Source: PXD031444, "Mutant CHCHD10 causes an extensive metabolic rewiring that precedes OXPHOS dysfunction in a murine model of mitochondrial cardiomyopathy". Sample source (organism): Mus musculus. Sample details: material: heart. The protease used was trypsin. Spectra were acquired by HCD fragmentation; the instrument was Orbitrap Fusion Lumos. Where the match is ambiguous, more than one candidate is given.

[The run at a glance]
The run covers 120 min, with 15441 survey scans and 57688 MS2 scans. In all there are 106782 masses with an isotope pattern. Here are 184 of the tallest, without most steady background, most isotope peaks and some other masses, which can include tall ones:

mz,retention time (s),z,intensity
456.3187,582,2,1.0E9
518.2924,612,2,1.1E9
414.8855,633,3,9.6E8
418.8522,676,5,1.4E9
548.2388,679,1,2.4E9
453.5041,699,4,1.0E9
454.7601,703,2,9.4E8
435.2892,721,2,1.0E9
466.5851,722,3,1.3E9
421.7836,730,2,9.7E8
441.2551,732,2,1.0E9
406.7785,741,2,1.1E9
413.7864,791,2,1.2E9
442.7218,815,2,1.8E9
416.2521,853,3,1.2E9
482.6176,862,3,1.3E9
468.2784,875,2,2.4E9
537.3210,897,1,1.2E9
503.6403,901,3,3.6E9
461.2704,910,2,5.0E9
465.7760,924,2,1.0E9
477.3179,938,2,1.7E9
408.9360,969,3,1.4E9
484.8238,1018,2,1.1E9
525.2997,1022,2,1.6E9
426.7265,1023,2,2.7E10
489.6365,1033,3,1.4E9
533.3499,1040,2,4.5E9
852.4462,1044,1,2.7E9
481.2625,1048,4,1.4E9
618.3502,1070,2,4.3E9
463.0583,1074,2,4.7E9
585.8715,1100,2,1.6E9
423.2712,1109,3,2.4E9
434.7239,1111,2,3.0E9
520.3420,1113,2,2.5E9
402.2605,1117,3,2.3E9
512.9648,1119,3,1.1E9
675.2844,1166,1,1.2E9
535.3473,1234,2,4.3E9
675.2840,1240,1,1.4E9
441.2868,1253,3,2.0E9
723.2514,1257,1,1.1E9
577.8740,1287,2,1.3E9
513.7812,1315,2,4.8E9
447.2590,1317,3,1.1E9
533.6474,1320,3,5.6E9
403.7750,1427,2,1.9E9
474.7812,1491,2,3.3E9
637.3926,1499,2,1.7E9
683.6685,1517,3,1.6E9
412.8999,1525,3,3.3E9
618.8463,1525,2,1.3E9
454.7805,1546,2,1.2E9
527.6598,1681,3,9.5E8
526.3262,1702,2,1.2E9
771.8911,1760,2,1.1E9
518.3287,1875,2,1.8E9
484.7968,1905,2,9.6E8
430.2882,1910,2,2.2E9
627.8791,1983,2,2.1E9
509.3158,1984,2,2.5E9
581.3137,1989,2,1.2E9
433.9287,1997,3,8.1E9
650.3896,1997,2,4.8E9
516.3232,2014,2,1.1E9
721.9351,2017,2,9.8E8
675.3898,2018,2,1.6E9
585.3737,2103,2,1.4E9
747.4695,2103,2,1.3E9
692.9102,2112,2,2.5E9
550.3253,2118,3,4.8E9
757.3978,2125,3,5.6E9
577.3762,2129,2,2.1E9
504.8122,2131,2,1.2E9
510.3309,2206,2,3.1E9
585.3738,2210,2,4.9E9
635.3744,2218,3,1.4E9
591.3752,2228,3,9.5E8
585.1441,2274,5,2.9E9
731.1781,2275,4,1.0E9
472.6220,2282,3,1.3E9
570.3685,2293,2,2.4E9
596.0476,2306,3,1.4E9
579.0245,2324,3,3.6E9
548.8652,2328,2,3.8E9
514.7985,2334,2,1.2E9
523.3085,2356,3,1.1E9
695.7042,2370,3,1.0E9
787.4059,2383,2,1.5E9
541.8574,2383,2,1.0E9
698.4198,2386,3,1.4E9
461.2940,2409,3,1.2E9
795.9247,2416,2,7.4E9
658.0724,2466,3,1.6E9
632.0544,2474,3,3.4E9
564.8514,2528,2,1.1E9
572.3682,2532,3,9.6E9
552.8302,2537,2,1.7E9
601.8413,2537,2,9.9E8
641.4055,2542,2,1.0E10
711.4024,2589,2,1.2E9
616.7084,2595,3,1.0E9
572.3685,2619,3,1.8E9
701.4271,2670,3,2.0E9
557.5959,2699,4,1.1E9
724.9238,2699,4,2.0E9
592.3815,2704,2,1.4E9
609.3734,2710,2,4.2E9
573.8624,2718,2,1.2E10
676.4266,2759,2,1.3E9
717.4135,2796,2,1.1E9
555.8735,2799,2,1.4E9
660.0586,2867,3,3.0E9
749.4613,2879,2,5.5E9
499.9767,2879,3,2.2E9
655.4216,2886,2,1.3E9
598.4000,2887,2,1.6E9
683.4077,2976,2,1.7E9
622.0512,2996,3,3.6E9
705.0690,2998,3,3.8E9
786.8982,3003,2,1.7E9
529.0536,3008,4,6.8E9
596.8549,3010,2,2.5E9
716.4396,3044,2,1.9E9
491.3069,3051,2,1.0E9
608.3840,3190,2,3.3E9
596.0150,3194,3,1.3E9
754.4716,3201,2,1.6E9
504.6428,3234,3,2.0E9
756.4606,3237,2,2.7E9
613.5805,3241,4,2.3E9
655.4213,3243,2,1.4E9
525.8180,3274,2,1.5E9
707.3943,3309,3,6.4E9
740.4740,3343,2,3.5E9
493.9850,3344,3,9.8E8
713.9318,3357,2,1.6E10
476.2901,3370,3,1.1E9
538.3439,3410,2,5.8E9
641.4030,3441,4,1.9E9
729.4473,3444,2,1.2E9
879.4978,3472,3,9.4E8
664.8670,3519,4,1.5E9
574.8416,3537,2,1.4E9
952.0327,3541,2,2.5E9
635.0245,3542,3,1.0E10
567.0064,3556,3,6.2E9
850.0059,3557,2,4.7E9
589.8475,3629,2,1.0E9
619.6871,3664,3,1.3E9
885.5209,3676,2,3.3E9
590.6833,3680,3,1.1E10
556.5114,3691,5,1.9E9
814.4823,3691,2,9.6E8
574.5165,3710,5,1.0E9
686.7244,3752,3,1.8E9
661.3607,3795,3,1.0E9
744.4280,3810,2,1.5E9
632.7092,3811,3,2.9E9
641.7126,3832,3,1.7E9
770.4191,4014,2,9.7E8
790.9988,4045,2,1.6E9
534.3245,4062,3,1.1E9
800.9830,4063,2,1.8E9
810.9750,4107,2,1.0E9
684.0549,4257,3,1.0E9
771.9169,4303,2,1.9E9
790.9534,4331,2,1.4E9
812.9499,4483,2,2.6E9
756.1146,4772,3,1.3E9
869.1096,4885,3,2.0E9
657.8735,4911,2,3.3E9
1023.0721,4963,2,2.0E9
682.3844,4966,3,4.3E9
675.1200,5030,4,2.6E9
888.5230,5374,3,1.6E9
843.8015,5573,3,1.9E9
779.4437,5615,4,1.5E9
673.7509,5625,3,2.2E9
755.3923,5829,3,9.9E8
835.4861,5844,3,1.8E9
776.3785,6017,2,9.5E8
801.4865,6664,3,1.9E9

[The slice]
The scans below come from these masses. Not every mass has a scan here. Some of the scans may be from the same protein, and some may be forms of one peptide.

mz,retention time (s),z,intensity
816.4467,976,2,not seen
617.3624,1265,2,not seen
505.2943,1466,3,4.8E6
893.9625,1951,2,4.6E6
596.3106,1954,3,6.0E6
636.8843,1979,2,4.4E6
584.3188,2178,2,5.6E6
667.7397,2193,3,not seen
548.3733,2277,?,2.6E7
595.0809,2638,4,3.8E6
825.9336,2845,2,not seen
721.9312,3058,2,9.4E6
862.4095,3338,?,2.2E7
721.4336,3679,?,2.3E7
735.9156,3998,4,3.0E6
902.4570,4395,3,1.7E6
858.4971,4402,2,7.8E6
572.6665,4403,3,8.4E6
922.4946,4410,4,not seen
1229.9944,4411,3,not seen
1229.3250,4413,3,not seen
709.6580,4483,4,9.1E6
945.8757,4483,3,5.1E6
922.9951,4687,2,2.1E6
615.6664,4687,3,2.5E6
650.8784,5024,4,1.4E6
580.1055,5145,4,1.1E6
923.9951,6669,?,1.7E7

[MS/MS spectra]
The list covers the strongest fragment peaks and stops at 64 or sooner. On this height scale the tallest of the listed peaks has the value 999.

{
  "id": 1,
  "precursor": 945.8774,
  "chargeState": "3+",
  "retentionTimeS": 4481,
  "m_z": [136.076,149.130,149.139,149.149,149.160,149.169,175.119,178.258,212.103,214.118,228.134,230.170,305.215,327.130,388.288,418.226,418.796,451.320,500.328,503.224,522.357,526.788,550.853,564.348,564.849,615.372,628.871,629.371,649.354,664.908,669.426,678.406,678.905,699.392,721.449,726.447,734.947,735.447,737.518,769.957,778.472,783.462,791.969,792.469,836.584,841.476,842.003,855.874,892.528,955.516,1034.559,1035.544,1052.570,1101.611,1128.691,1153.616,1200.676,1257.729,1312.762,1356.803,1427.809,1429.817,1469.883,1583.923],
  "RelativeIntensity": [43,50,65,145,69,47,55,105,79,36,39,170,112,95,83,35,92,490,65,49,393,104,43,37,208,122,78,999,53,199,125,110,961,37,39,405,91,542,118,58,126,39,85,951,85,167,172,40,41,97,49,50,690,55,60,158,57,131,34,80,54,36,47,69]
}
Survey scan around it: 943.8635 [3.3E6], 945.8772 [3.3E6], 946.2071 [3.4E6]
Annotated peaks: y1 (451.320), y2 (522.357), y3 (669.426), y4 (726.447), y5 (841.476), y6 (955.516), y7 (1052.570), y7(2+) (526.788), y8 (1153.616), b1 (737.518), b2 (836.584), b2(2+) (418.796), b3(2+) (500.328), b4 (1128.691), b4(2+) (564.849), b5 (1257.729), b5(2+) (629.371), b6 (1356.803), b6(2+) (678.905), b7 (1469.883), b7(2+) (735.447), b8 (1583.923), b8(2+) (792.469), b9(2+) (842.003), b10(2+) (892.528), y7-18 (1034.559), y7-17 (1035.544), b8-18(2+) (783.462), internal-PN (212.103), internal-NV (214.118), internal-LN (228.134), internal-PND (327.130), Y immonium (136.076), tag ion (305.215)
Best candidate: [+304.2071]-K[+304.2071]VYEEVLNVTPNDGFAK[+304.2071] (0.99)
Source protein: Aspartyl/asparaginyl beta-hydroxylase (Asph, Q8BSY0)

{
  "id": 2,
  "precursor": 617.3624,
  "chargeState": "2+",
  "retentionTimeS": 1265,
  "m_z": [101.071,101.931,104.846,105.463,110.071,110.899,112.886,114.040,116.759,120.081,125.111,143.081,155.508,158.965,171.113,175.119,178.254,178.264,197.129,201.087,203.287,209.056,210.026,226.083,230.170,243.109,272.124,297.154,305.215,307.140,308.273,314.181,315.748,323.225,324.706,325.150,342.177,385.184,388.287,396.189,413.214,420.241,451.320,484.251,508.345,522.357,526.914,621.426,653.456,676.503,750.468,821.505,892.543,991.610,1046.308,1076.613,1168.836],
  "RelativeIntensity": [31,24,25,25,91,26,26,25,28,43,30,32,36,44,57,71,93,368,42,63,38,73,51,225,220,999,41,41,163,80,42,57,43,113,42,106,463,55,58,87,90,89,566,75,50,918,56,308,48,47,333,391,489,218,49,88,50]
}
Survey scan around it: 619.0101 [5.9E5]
Annotated peaks: y1 (451.320), y2 (522.357), y3 (621.426), y4 (750.468), y5 (821.505), y6 (892.543), y7 (991.610), b2 (243.109), b3 (342.177), b4 (413.214), b5 (484.251), b2-17 (226.083), b3-17 (325.150), b4-17 (396.189), a3 (314.181), internal-AA (143.081), internal-VA (171.113), internal-AE (201.087), internal-AAE (272.124), Q immonium (101.071), tag ion (305.215)
Best candidate: NQVAAEVAK[+304.2071] (0.99)
Source protein: Methionine--tRNA ligase, cytoplasmic (Mars1, Q68FL6)

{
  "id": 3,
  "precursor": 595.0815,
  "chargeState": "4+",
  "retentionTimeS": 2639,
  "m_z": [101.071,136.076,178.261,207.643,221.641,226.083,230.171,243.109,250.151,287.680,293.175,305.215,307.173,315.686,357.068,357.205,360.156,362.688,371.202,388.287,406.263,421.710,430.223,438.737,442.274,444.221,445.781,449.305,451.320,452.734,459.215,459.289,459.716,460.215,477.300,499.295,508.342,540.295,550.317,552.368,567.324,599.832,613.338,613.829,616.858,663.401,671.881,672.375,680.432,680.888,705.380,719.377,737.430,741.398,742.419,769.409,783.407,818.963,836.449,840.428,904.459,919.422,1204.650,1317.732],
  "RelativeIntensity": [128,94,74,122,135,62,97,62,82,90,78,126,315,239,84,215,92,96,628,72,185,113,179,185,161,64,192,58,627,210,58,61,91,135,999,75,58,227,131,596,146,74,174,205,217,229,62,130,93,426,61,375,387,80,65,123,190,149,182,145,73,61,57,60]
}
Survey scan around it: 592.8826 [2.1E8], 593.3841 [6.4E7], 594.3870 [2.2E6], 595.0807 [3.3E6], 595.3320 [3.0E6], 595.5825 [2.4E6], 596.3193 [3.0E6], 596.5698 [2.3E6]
Annotated peaks: y4(2+) (445.781), y6(2+) (567.324), y7(2+) (616.858), y8(2+) (680.888), y9(2+) (737.430), y10(2+) (818.963), b1 (442.274), b1(2+) (221.641), b2 (499.295), b2(2+) (250.151), b3 (613.338), b3(2+) (307.173), b4 (741.398), b4(2+) (371.202), b5 (904.459), b5(2+) (452.734), y8-18(2+) (671.881), y8-17(2+) (672.375), b4-17(2+) (362.688), b5-17(2+) (444.221), b8-18(2+) (613.829), Q immonium (101.071), Y immonium (136.076), tag ion (305.215)
Best candidate: [+304.2071]-HGNQYIQVNEPWK[+304.2071]R (0.99)
Source protein: Methionine--tRNA ligase, cytoplasmic (Mars1, Q68FL6)

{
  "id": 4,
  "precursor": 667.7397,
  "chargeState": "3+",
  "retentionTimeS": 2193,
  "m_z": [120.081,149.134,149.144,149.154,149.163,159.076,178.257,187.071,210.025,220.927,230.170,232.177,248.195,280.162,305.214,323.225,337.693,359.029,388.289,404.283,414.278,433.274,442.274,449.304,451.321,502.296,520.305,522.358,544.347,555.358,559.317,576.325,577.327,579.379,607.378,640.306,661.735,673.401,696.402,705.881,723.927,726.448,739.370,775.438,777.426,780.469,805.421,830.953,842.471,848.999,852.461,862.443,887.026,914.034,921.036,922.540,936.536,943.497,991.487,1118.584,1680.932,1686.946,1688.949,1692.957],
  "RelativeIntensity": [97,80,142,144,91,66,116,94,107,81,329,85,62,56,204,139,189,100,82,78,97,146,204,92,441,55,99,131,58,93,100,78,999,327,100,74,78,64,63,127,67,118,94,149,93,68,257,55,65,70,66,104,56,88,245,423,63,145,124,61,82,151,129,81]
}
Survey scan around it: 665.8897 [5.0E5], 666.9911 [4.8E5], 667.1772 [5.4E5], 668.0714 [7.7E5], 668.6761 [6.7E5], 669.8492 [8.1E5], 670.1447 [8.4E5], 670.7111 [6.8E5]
Annotated peaks: y1 (451.321), y6(2+) (673.401), y7(2+) (723.927), y8(2+) (780.469), b1 (442.274), b2 (555.358), b5 (842.471), b7 (1118.584), a1 (414.278), p-18(3+) (661.735), F immonium (120.081), tag ion (305.214)
Best candidate: [+304.2071]-HLTGEFEK[+304.2071]K[+304.2071] (0.99)
Source protein: GTP-binding nuclear protein Ran (Ran, P62827)

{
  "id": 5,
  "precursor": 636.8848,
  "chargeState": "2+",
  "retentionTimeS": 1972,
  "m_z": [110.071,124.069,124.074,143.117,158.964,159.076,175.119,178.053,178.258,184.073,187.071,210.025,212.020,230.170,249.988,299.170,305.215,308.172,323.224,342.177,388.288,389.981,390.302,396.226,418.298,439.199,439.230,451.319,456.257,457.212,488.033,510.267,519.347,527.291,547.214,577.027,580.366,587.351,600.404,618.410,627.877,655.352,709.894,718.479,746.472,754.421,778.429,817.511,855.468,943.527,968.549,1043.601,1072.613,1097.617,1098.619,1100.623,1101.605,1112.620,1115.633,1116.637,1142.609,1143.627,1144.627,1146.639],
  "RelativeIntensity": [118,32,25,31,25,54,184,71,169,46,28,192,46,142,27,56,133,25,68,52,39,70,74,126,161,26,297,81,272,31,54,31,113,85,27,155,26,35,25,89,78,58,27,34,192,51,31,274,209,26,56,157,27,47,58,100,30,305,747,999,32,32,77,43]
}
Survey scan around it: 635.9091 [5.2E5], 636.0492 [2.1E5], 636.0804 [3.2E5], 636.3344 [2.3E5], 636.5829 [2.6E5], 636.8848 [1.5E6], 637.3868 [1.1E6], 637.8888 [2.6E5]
Annotated peaks: y1 (175.119), y4 (456.257), y5 (527.291), y6 (655.352), y7 (754.421), y8 (855.468), b1 (418.298), b2 (519.347), b3 (618.410), b4 (746.472), b5 (817.511), y3-17 (342.177), y4-17 (439.230), y5-17 (510.267), b3-18 (600.404), a1 (390.302), a4 (718.479), p-18(2+) (627.877), internal-VQA (299.170), internal-VQAP (396.226), tag ion (305.215)
Best candidate: [+304.2071]-LTVQAPPSR (0.99)
Source protein: Complement C4-B (C4b, P01029)

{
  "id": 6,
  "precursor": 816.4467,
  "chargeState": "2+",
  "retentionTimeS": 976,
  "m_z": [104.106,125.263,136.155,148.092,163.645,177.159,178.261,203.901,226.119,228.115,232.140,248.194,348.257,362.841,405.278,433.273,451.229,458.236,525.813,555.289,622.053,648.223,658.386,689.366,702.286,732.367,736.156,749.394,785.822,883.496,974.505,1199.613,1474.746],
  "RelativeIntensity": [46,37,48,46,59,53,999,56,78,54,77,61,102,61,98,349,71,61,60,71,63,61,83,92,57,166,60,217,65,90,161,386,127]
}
Annotated peaks: y2 (232.140), y4 (458.236), y5 (555.289), y7 (749.394), y9 (974.505), y11 (1199.613), b1 (433.273), b3 (658.386), b5 (883.496), y7-17 (732.367), a1 (405.278), internal-PQ (226.119), internal-PQPQ (451.229)
Best candidate: [+304.2071]-QPQPQPPPPEGR (0.99)
Source protein: Methionine--tRNA ligase, cytoplasmic (Mars1, Q68FL6)

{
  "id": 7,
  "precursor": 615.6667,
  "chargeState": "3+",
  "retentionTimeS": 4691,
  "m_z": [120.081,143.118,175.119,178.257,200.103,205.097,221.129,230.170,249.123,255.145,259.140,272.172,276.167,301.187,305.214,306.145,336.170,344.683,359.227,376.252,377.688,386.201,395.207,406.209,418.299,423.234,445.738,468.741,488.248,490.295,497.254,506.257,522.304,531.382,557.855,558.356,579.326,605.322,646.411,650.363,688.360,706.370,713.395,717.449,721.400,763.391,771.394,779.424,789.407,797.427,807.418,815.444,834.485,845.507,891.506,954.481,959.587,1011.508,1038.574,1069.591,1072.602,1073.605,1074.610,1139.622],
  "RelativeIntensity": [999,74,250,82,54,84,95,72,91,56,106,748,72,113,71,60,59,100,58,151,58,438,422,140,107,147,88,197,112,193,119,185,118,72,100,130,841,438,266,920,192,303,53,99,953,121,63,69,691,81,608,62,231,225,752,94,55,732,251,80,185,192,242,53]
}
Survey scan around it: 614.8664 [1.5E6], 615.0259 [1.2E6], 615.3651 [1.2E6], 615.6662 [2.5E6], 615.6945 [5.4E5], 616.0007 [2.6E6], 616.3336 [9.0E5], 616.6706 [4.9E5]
Annotated peaks: y1 (175.119), y2 (276.167), y3 (423.234), y4 (522.304), y5 (579.326), y6 (650.363), y7 (721.400), y8 (834.485), y9 (891.506), y10 (1038.574), y11 (1139.622), b1 (376.252), b2 (490.295), b3 (605.322), b4 (706.370), b5 (807.418), b6 (954.481), b7 (1011.508), y2-17 (259.140), y3-17 (406.209), b4-18 (688.360), b5-18 (789.407), a5 (779.424), internal-AAG (200.103), internal-FG (205.097), internal-TF-28 (221.129), internal-TF (249.123), internal-TFG (306.145), F immonium (120.081), tag ion (305.214)
Best candidate: [+304.2071]-ANDTTFGLAAGVFTR (0.99)
Source protein: 4-trimethylaminobutyraldehyde dehydrogenase (Aldh9a1, Q9JLJ2)
Probable co-eluting peptide: [+304.2071]-LLDAQLATGGIVDPR, charge 3, m/z 615.03; its peaks: y2 (272.172), b2 (531.382), b3 (646.411), y7 (713.395), b4 (717.449), b5 (845.507)

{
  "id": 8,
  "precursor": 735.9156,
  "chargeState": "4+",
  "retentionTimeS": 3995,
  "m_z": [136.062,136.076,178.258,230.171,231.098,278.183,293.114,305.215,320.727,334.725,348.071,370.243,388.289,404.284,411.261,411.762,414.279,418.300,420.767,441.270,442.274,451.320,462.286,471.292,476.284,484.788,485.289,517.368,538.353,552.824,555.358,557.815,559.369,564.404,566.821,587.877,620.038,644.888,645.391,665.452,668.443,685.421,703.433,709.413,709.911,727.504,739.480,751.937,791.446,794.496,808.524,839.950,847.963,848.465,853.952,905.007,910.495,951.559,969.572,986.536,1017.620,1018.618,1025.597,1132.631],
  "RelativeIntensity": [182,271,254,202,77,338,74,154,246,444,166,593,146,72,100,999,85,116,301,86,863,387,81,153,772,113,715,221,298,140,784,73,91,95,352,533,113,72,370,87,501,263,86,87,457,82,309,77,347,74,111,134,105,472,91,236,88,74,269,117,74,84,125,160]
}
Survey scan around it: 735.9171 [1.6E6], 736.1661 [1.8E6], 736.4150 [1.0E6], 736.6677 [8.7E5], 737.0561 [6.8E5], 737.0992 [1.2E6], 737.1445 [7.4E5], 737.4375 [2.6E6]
Annotated peaks: y1 (451.320), y2 (538.353), y3 (685.421), y4(2+) (559.369), y5(2+) (587.877), y6(2+) (645.391), y7(2+) (709.911), y8(2+) (791.446), y9(2+) (848.465), y10(2+) (905.007), y11(2+) (986.536), b1 (442.274), b2 (555.358), b2(2+) (278.183), b3 (668.443), b3(2+) (334.725), b4 (739.480), b4(2+) (370.243), b5(2+) (420.767), b6 (969.572), b6(2+) (485.289), b7 (1132.631), b7(2+) (566.821), y9-17(2+) (839.950), b5-18(2+) (411.762), b6-18 (951.559), b6-18(2+) (476.284), b7-18(2+) (557.815), a1 (414.279), internal-TE (231.098), internal-EY (293.114), Y immonium (136.076), tag ion (305.215)
Best candidate: [+304.2071]-HIIATEYLNYEDGK[+304.2071]FSK[+304.2071] (0.99)
Source protein: Methionine--tRNA ligase, cytoplasmic (Mars1, Q68FL6)

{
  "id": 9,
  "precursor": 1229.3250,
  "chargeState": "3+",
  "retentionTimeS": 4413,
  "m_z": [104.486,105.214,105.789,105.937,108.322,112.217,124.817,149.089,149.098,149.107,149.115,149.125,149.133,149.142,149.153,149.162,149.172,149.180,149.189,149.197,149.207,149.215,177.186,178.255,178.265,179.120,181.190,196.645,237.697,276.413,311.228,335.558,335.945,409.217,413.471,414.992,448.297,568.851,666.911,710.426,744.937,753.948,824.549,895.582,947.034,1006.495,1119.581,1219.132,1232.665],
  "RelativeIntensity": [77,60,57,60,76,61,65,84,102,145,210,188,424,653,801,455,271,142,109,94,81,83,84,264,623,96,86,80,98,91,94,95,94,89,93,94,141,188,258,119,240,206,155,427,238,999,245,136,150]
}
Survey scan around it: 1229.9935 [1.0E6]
Annotated peaks: y3 (409.217), y9 (1006.495), y10 (1119.581), y11 (1232.665), b2 (824.549), b3 (895.582), b3(2+) (448.297), b6(2+) (568.851), b8(2+) (666.911), b9(2+) (710.426), b10(2+) (753.948), b14(2+) (947.034), b10-18(2+) (744.937), b20-17(2+) (1219.132)
Best candidate: [+304.2071]-SK[+304.2071]APGSPVSSLSADQASSSTLLPLNSGEFSR (0.90)
Source protein: Tether containing UBX domain for GLUT4 (Aspscr1, Q8VBT9)

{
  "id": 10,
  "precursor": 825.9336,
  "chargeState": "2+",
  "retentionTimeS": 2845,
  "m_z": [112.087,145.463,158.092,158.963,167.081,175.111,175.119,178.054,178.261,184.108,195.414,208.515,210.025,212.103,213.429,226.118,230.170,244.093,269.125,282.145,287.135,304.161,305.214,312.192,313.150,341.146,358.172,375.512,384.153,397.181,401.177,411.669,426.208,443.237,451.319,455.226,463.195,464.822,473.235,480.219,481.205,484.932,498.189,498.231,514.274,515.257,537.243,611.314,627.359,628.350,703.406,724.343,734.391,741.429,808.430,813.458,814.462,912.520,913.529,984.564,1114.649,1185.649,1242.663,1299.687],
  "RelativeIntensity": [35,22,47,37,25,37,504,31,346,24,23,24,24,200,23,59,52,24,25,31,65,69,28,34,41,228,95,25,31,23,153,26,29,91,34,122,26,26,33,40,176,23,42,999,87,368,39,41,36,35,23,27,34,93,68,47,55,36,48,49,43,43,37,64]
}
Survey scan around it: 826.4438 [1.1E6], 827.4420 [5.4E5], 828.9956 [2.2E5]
Annotated peaks: y1 (175.119), y4 (443.237), y5 (514.274), y6 (627.359), y8 (813.458), y9 (912.520), b3 (282.145), y1-17 (158.092), y4-17 (426.208), b2-18 (167.081), R-17 immonium (112.087)
Best candidate: [+42.0106]-AAPAGGGGSAVSVLAPNGR (0.70)
Source protein: Tether containing UBX domain for GLUT4 (Aspscr1, Q8VBT9), if the peptide is right

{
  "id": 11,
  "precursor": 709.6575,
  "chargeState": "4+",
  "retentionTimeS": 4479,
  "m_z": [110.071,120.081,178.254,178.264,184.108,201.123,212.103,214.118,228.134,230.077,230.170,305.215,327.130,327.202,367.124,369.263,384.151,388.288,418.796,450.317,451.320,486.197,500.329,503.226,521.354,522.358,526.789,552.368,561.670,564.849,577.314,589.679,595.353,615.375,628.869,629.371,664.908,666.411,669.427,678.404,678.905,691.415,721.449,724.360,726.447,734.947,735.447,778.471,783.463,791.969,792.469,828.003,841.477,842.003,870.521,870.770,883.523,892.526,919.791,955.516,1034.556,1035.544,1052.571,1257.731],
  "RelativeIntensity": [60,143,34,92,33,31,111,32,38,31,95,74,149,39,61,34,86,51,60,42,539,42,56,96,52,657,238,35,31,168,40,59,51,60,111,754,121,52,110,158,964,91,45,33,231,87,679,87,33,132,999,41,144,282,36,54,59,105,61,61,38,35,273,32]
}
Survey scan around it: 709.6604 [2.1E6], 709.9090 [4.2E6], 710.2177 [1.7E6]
The same neutral mass as scan 1, at another charge and at about the same time. Recurring here: that scan's y1, y2, y3, y4, y5, y6, y7 and y7(2+).
Annotated peaks: y1 (451.320), y2 (522.358), y3 (669.427), y4 (726.447), y5 (841.477), y6 (955.516), y7 (1052.571), y7(2+) (526.789), y8(2+) (577.314), b1(2+) (369.263), b2(2+) (418.796), b3(2+) (500.329), b4(2+) (564.849), b5 (1257.731), b5(2+) (629.371), b6(2+) (678.905), b7(2+) (735.447), b8(2+) (792.469), b9(2+) (842.003), b10(2+) (892.526), y7-18 (1034.556), y7-17 (1035.544), b8-18(2+) (783.463), b10-18(2+) (883.523), internal-PN-28 (184.108), internal-VT (201.123), internal-PN (212.103), internal-NV (214.118), internal-LN (228.134), internal-ND (230.077), internal-PND (327.130), internal-VLN (327.202), internal-PNDG (384.151), F immonium (120.081), tag ion (305.215)
Best candidate: [+304.2071]-K[+304.2071]VYEEVLNVTPNDGFAK[+304.2071] (0.99)
Source protein: Aspartyl/asparaginyl beta-hydroxylase (Asph, Q8BSY0)

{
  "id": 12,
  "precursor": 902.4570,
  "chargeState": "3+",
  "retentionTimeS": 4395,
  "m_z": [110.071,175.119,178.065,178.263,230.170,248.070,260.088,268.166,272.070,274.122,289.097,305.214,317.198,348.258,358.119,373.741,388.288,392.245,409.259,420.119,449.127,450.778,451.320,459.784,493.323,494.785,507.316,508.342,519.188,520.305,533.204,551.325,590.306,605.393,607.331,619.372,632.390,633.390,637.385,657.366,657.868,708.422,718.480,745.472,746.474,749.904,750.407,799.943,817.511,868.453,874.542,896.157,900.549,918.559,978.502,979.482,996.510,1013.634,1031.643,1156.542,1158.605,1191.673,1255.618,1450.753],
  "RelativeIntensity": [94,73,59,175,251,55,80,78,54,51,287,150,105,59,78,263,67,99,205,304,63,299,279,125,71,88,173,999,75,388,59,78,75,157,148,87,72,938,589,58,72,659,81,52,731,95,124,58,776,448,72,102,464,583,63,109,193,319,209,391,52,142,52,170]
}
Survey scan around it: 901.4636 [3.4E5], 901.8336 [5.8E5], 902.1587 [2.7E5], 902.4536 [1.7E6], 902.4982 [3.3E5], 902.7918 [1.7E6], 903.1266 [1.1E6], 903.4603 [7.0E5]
Annotated peaks: y1 (451.320), y2 (508.342), y3 (637.385), y4 (708.422), y5 (868.453), y6 (996.510), y7 (1156.542), y8 (1255.618), b1 (392.245), b2 (520.305), b3 (633.390), b4 (746.474), b5 (817.511), b6 (918.559), b7 (1031.643), b8 (1191.673), b11 (1450.753), y3-18 (619.372), y6-18 (978.502), y6-17 (979.482), b6-18 (900.549), b7-18 (1013.634), a3 (605.393), a4 (718.480), internal-C[+57.0215]S (248.070), internal-SGD (260.088), internal-LC[+57.0215] (274.122), internal-C[+57.0215]Q (289.097), internal-C[+57.0215]SGD (420.119), internal-C[+57.0215]QC[+57.0215] (449.127), tag ion (305.214)
Best candidate: [+304.2071]-SQLLATLC[+57.0215]SGDVC[+57.0215]QC[+57.0215]AEGK[+304.2071] (0.99)
Source protein: Complement C4-B (C4b, P01029) (or a close relative)

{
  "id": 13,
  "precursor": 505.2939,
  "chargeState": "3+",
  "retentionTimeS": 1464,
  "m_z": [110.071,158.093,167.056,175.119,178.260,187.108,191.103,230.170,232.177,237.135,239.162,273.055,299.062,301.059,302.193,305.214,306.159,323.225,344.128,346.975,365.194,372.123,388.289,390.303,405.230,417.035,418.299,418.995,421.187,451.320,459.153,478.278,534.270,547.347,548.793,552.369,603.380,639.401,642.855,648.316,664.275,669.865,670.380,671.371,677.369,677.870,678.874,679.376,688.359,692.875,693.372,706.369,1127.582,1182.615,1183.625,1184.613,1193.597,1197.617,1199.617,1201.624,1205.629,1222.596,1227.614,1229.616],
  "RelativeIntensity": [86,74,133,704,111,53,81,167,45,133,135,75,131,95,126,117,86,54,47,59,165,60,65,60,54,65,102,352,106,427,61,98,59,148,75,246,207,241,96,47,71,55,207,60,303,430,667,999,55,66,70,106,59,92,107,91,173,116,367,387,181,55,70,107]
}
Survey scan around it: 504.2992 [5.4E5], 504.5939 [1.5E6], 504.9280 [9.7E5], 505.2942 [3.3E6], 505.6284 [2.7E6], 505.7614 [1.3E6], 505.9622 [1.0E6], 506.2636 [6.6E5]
Annotated peaks: y1 (175.119), y3 (421.187), y6 (664.275), y7(2+) (548.793), b1 (418.299), b5(2+) (547.347), b7(2+) (670.380), y1-17 (158.093), a1 (390.303), tag ion (305.214)
Best candidate: [+304.2071]-IK[+304.2071]GGEMDR (0.98)
Source protein: Methionine--tRNA ligase, cytoplasmic (Mars1, Q68FL6)

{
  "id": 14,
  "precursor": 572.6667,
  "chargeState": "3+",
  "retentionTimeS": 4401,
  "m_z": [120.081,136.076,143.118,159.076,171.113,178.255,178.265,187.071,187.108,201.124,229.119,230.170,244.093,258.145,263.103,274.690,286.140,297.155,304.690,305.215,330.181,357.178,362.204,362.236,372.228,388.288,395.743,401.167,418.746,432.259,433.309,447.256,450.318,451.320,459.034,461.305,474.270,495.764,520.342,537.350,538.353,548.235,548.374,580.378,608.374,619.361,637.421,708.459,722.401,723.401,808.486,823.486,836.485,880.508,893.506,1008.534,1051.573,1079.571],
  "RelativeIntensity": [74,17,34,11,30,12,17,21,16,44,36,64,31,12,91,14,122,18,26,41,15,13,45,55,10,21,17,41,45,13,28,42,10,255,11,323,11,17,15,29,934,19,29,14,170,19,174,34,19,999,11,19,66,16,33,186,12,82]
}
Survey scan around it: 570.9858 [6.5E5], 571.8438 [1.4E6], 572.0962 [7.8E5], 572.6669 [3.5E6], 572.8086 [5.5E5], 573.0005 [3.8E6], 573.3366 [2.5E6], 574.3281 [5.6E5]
Annotated peaks: y1 (451.320), y2 (538.353), y3 (637.421), y4 (708.459), y5 (823.486), y6 (880.508), b1 (362.236), b2 (461.305), b3 (608.374), b4 (723.401), b5 (836.485), b6 (893.506), b7 (1008.534), b8 (1079.571), y2-18 (520.342), a2 (433.309), a3 (580.378), a5 (808.486), a8 (1051.573), internal-LG-28 (143.118), internal-DA-28 (159.076), internal-LG (171.113), internal-DA (187.071), internal-VS (187.108), internal-DL-28 (201.124), internal-DL (229.119), internal-GDA (244.093), internal-AVS (258.145), internal-FD (263.103), internal-DLG (286.140), internal-LGDA (357.178), internal-DLGD (401.167), F immonium (120.081), tag ion (305.215)
Best candidate: [+304.2071]-GVFDLGDAVSK[+304.2071] (0.99)
Source protein: Complement C4-B (C4b, P01029)

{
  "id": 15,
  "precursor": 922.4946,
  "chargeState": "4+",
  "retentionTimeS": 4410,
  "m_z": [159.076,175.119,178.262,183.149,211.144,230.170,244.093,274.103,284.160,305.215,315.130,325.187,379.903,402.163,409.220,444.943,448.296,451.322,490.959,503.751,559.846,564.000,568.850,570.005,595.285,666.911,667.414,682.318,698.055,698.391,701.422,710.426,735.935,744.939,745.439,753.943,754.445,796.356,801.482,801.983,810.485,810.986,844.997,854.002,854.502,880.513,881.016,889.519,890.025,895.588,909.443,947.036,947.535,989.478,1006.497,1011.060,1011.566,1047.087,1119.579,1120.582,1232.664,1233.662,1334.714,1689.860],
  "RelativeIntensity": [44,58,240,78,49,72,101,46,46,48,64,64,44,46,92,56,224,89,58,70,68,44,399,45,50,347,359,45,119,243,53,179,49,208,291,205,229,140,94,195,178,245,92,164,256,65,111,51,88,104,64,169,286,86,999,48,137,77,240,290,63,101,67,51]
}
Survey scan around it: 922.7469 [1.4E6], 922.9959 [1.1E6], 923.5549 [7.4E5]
Annotated peaks: y1 (175.119), y3 (409.220), y5 (595.285), y6 (682.318), y7 (796.356), y8 (909.443), y9 (1006.497), y9(2+) (503.751), y10 (1119.579), y11 (1232.664), b3 (895.588), b3(2+) (448.296), b6(2+) (568.850), b8(2+) (666.911), b9(2+) (710.426), b10(2+) (753.943), b11(2+) (810.485), b12(2+) (854.002), b13(2+) (889.519), b14(2+) (947.036), b15(2+) (1011.060), y9-17 (989.478), b6-18(2+) (559.846), b9-18(2+) (701.422), b10-18(2+) (744.939), b11-18(2+) (801.482), b12-18(2+) (844.997), b13-18(2+) (880.513), internal-SA (159.076), internal-LP-28 (183.149), internal-LP (211.144), internal-DQ (244.093), internal-SAD (274.103), internal-SPV (284.160), internal-ADQ (315.130), internal-PLN (325.187), internal-SADQ (402.163), tag ion (305.215), b8(2+) isotope (667.414), b10-18(2+) isotope (745.439), b10(2+) isotope (754.445), b11-18(2+) isotope (801.983), b11(2+) isotope (810.986), b12(2+) isotope (854.502), b13-18(2+) isotope (881.016), b13(2+) isotope (890.025), b14(2+) isotope (947.535), b15(2+) isotope (1011.566), y10 isotope (1120.582), y11 isotope (1233.662)
Best candidate: [+304.2071]-SK[+304.2071]APGSPVSSLSADQASSSTLLPLNSGEFSR as its M+1 isotope (0.95)
Source protein: Tether containing UBX domain for GLUT4 (Aspscr1, Q8VBT9)

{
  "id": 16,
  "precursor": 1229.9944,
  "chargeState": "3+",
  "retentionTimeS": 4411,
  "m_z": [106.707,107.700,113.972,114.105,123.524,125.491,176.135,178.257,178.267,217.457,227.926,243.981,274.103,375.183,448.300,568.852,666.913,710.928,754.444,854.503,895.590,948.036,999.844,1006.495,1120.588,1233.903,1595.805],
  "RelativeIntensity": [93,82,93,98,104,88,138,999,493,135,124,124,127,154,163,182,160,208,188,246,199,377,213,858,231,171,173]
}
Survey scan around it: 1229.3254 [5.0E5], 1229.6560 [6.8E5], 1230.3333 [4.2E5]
Annotated peaks: y9 (1006.495), b3 (895.590), b3(2+) (448.300), b6(2+) (568.852), b8(2+) (666.913), internal-SAD (274.103)
Best candidate: [+304.2071]-SK[+304.2071]APGSPVSSLSADQASSSTLLPLNSGEFSR as its M+2 isotope (0.60)
Source protein: Tether containing UBX domain for GLUT4 (Aspscr1, Q8VBT9), if the peptide is right

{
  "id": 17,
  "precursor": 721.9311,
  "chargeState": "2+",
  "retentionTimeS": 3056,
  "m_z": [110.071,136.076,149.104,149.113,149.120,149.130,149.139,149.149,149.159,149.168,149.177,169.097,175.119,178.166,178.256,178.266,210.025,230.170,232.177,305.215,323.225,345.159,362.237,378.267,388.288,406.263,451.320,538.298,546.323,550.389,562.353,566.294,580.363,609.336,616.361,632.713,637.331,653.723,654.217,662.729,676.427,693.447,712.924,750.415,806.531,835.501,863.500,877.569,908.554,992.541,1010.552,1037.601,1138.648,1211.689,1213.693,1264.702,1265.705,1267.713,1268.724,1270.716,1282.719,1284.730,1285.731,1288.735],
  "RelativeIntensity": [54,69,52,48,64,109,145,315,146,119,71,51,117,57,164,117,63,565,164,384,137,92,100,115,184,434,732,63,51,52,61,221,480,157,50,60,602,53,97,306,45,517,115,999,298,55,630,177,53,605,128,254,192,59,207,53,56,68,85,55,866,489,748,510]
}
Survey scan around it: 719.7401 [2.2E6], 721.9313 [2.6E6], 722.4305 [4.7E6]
Annotated peaks: y1 (451.320), y2 (580.363), y3 (693.447), y4 (806.531), y5 (877.569), y6 (1037.601), b1 (406.263), b2 (566.294), b3 (637.331), b4 (750.415), b5 (863.500), b6 (992.541), y2-18 (562.353), y3-17 (676.427), a1 (378.267), a2 (538.298), a3 (609.336), a5 (835.501), p-18(2+) (712.924), internal-C[+57.0215]AL (345.159), tag ion (305.215)
Best candidate: [+304.2071]-TC[+57.0215]ALLEK[+304.2071] (0.99)
Source protein: Aspartyl/asparaginyl beta-hydroxylase (Asph, Q8BSY0)

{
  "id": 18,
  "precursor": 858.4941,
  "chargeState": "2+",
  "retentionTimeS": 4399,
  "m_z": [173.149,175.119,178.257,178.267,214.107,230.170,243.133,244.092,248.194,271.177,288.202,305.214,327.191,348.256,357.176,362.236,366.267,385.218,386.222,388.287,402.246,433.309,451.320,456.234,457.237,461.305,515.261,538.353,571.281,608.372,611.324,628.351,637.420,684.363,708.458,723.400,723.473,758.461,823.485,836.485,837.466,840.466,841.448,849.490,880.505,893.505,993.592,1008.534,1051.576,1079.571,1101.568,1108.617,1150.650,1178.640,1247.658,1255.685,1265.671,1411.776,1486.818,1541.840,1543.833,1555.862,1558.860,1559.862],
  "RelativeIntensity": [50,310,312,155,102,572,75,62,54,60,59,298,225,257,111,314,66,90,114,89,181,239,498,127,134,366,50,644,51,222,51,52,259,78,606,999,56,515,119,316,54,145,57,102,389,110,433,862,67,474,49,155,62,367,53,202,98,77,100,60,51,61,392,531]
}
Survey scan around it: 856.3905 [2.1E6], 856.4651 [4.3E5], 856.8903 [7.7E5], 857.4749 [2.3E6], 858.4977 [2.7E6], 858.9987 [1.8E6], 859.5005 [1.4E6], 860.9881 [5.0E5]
The same neutral mass as scan 14, in a different charge state and at about the same time. Recurring here: that scan's b7, b8, y1, y2, y3, y4, y5 and y6.
Annotated peaks: y1 (451.320), y2 (538.353), y3 (637.420), y4 (708.458), y5 (823.485), y6 (880.505), y7 (993.592), y8 (1108.617), y9 (1255.685), y9(2+) (628.351), b1 (362.236), b2 (461.305), b3 (608.372), b4 (723.400), b5 (836.485), b6 (893.505), b7 (1008.534), b8 (1079.571), b9 (1178.640), b10 (1265.671), b10-18 (1247.658), a2 (433.309), a8 (1051.576), a9 (1150.650), p-18(2+) (849.490), internal-GDA (244.092), internal-LGDA (357.176), tag ion (305.214)
Best candidate: [+304.2071]-GVFDLGDAVSK[+304.2071] (0.99)
Source protein: Complement C4-B (C4b, P01029)

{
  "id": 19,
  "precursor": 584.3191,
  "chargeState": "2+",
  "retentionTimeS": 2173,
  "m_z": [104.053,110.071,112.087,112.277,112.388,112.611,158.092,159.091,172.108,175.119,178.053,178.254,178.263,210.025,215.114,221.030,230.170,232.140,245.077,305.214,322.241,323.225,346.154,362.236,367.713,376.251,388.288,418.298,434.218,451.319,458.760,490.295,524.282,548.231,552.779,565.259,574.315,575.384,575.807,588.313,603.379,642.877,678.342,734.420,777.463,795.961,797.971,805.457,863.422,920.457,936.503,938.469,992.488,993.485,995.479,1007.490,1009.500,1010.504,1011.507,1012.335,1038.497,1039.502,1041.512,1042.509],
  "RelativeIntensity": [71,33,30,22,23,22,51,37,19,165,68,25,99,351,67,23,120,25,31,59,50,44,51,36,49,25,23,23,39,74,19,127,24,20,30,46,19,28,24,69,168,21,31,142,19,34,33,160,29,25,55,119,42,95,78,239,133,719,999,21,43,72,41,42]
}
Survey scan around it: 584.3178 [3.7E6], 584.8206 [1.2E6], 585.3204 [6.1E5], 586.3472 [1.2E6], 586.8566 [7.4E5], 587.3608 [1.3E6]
Annotated peaks: y1 (175.119), y2 (232.140), y4 (434.218), y5 (565.259), y6 (678.342), b1 (362.236), b2 (490.295), b3 (603.379), b4 (734.420), b5 (805.457), b6 (936.503), y1-17 (158.092), y2-17 (215.114), y3-17 (346.154), y5-17 (548.231), a3 (575.384), a5 (777.463), p-17(2+) (575.807), M immonium (104.053), R-17 immonium (112.087), tag ion (305.214)
Best candidate: [+304.2071]-GQIMAMGR (0.99)
Source protein: Complement C4-B (C4b, P01029)

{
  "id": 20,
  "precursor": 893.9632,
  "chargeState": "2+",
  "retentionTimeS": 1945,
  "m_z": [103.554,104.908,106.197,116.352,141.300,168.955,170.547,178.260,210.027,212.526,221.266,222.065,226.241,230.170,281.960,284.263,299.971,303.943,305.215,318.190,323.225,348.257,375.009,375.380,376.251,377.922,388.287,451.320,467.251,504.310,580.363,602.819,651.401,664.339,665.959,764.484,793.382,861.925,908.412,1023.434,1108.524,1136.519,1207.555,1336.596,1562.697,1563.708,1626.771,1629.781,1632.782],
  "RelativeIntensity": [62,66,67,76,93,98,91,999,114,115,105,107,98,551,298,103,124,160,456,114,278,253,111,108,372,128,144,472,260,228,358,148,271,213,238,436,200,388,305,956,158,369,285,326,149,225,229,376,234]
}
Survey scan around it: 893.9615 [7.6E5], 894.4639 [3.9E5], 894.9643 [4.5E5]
Annotated peaks: y1 (451.320), y2 (580.363), y3 (651.401), y4 (764.484), b1 (376.251), b2 (504.310), b3 (664.339), b4 (793.382), b5 (908.412), b6 (1023.434), b7 (1136.519), b8 (1207.555), b9 (1336.596), a1 (348.257), a7 (1108.524), tag ion (305.215)
Best candidate: [+304.2071]-AQC[+57.0215]EDDLAEK[+304.2071] (0.99)
Source protein: Aspartyl/asparaginyl beta-hydroxylase (Asph, Q8BSY0)

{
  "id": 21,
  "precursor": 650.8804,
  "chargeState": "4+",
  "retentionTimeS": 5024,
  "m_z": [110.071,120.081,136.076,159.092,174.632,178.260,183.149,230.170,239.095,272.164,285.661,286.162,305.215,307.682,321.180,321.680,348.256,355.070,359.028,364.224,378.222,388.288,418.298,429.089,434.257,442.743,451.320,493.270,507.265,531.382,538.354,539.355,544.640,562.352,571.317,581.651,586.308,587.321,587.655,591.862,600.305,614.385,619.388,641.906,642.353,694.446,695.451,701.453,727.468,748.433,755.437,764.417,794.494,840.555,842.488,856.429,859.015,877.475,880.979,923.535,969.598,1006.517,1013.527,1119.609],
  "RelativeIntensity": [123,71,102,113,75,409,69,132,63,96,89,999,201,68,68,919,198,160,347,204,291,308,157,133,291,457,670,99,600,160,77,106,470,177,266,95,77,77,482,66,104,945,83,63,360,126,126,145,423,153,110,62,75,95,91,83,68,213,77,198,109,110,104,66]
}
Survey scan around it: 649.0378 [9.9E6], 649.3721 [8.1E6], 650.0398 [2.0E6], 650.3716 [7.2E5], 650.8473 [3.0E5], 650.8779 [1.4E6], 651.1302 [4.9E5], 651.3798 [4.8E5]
Annotated peaks: y1 (451.320), y2 (614.385), y3 (727.468), y4 (840.555), y5 (969.598), y6(2+) (701.453), y7(2+) (794.494), y8(2+) (859.015), y9(2+) (923.535), b1 (434.257), b2 (571.317), b2(2+) (286.162), b3 (642.353), b3(2+) (321.680), b4 (755.437), b4(2+) (378.222), b5(2+) (442.743), b6 (1013.527), b6(2+) (507.265), b7(2+) (600.305), b8(3+) (544.640), b9(2+) (880.979), b9(3+) (587.655), internal-K[+304.2071]E (562.352), internal-WK[+304.2071] (619.388), internal-EWK[+304.2071] (748.433), internal-EEWK[+304.2071] (877.475), H immonium (110.071), Y immonium (136.076), W immonium (159.092), tag ion (305.215)
Best candidate: [+304.2071]-EHAIEEWK[+304.2071]ELIYK[+304.2071] (0.99)
Source protein: Mitogen-activated protein kinase 9 (Mapk9, Q9WTU6)

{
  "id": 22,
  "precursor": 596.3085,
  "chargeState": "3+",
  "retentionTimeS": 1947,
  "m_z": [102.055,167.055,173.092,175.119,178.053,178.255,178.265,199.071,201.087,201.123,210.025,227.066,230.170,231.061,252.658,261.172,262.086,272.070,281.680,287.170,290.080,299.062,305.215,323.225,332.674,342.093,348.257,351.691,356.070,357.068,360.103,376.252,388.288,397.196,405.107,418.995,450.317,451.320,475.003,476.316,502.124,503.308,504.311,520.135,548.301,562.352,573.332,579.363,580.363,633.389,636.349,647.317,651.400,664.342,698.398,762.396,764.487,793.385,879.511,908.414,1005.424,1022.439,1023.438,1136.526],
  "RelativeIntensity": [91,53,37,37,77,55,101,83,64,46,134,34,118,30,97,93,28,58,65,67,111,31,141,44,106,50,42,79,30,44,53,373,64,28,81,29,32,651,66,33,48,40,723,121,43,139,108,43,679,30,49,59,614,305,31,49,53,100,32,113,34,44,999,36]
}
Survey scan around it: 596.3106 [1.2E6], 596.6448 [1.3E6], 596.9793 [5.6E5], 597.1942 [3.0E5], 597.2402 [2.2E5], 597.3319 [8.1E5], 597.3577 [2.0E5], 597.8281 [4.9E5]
The same neutral mass as scan 20, at another charge and at about the same time. Shared peaks include that scan's b4, b5, b6, b7, y1, y2, y3 and y4.
Annotated peaks: y1 (451.320), y2 (580.363), y3 (651.400), y4 (764.487), y5 (879.511), b1 (376.252), b2 (504.311), b3 (664.342), b4 (793.385), b5 (908.414), b6 (1023.438), b7 (1136.526), y2-18 (562.352), y2-18(2+) (281.680), y3-18 (633.389), b3-17 (647.317), b6-18 (1005.424), a1 (348.257), a2 (476.316), a3 (636.349), internal-AE-28 (173.092), internal-AE (201.087), internal-DD (231.061), internal-C[+57.0215]E-28 (262.086), internal-C[+57.0215]E-18 (272.070), internal-C[+57.0215]E (290.080), internal-EDD-18 (342.093), internal-EDD (360.103), internal-C[+57.0215]ED (405.107), internal-C[+57.0215]EDD (520.135), E immonium (102.055), tag ion (305.215)
Best candidate: [+304.2071]-AQC[+57.0215]EDDLAEK[+304.2071] (0.99)
Source protein: Aspartyl/asparaginyl beta-hydroxylase (Asph, Q8BSY0)

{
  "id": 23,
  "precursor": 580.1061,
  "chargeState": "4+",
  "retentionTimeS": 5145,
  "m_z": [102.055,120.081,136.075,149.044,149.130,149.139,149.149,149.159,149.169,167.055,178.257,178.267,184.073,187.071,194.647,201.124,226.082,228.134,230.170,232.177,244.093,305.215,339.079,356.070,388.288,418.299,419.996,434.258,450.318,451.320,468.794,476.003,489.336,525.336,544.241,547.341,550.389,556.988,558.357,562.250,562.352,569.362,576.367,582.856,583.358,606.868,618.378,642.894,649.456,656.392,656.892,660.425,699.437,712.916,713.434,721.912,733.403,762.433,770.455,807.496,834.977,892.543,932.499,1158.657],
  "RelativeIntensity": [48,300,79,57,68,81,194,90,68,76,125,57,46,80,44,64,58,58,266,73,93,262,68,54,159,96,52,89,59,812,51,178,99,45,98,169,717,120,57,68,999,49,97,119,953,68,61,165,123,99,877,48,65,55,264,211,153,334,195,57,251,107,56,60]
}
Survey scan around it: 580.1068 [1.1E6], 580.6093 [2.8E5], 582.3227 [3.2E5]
Annotated peaks: y1 (451.320), y2 (550.389), y3 (649.456), y5 (892.543), b1 (434.258), b2 (547.341), b3 (618.378), b4 (733.403), b5(2+) (583.358), b6(2+) (656.892), b7(2+) (713.434), b8(2+) (770.455), b9(2+) (834.977), internal-AD (187.071), internal-NE-18 (226.082), internal-IN (228.134), internal-NE (244.093), E immonium (102.055), F immonium (120.081), tag ion (305.215)
Best candidate: [+304.2071]-EIADK[+304.2071]FINEVVK[+304.2071] (0.99)
Source protein: 4-trimethylaminobutyraldehyde dehydrogenase (Aldh9a1, Q9JLJ2)

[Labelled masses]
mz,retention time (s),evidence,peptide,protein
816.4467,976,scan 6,[+304.2071]-QPQPQPPPPEGR,Mars1
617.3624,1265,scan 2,NQVAAEVAK[+304.2071],Mars1
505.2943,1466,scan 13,[+304.2071]-IK[+304.2071]GGEMDR,Mars1
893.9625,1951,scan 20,[+304.2071]-AQC[+57.0215]EDDLAEK[+304.2071],Asph
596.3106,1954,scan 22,[+304.2071]-AQC[+57.0215]EDDLAEK[+304.2071],Asph
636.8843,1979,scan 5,[+304.2071]-LTVQAPPSR,C4b
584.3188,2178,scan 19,[+304.2071]-GQIMAMGR,C4b
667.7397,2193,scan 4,[+304.2071]-HLTGEFEK[+304.2071]K[+304.2071],Ran
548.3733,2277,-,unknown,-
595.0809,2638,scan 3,[+304.2071]-HGNQYIQVNEPWK[+304.2071]R,Mars1
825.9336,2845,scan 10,[+42.0106]-AAPAGGGGSAVSVLAPNGR (uncertain),"Aspscr1, if the peptide is right"
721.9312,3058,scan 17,[+304.2071]-TC[+57.0215]ALLEK[+304.2071],Asph
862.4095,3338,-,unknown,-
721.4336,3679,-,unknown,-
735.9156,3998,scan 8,[+304.2071]-HIIATEYLNYEDGK[+304.2071]FSK[+304.2071],Mars1
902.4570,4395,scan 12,[+304.2071]-SQLLATLC[+57.0215]SGDVC[+57.0215]QC[+57.0215]AEGK[+304.2071],C4b (or a close relative)
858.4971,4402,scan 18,[+304.2071]-GVFDLGDAVSK[+304.2071],C4b
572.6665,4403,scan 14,[+304.2071]-GVFDLGDAVSK[+304.2071],C4b
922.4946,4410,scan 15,[+304.2071]-SK[+304.2071]APGSPVSSLSADQASSSTLLPLNSGEFSR as its M+1 isotope,Aspscr1
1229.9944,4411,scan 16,[+304.2071]-SK[+304.2071]APGSPVSSLSADQASSSTLLPLNSGEFSR as its M+2 isotope (uncertain),"Aspscr1, if the peptide is right"
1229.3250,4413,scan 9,[+304.2071]-SK[+304.2071]APGSPVSSLSADQASSSTLLPLNSGEFSR,Aspscr1
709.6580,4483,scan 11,[+304.2071]-K[+304.2071]VYEEVLNVTPNDGFAK[+304.2071],Asph
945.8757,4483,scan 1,[+304.2071]-K[+304.2071]VYEEVLNVTPNDGFAK[+304.2071],Asph
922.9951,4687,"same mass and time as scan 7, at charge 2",[+304.2071]-ANDTTFGLAAGVFTR,Aldh9a1
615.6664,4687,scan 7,[+304.2071]-ANDTTFGLAAGVFTR,Aldh9a1
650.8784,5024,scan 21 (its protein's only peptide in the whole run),[+304.2071]-EHAIEEWK[+304.2071]ELIYK[+304.2071],Mapk9 (rests on one peptide)
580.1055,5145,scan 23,[+304.2071]-EIADK[+304.2071]FINEVVK[+304.2071],Aldh9a1
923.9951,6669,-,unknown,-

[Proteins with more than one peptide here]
- Scans 1, 11, 17, 20 and 22: 3 peptides of Aspartyl/asparaginyl beta-hydroxylase (Asph, Q8BSY0). These scans cover residues 365-374, 458-474 and 630-636 of its 741 residues.
- Scans 2, 3, 6, 8 and 13: 5 peptides of Methionine--tRNA ligase, cytoplasmic (Mars1, Q68FL6). These scans cover residues 205-216, 582-598, 716-737 and 869-877 of its 902 residues.
- Scans 5, 12, 14, 18 and 19: 4 peptides of Complement C4-B (C4b, P01029). These scans cover residues 457-465, 511-518, 915-925 and 1570-1588 of its 1738 residues. 1 of the peptides could also come from a close relative.
- Scans 7 and 23: 2 peptides of 4-trimethylaminobutyraldehyde dehydrogenase (Aldh9a1, Q9JLJ2). These scans cover residues 299-310 and 412-426 of its 494 residues.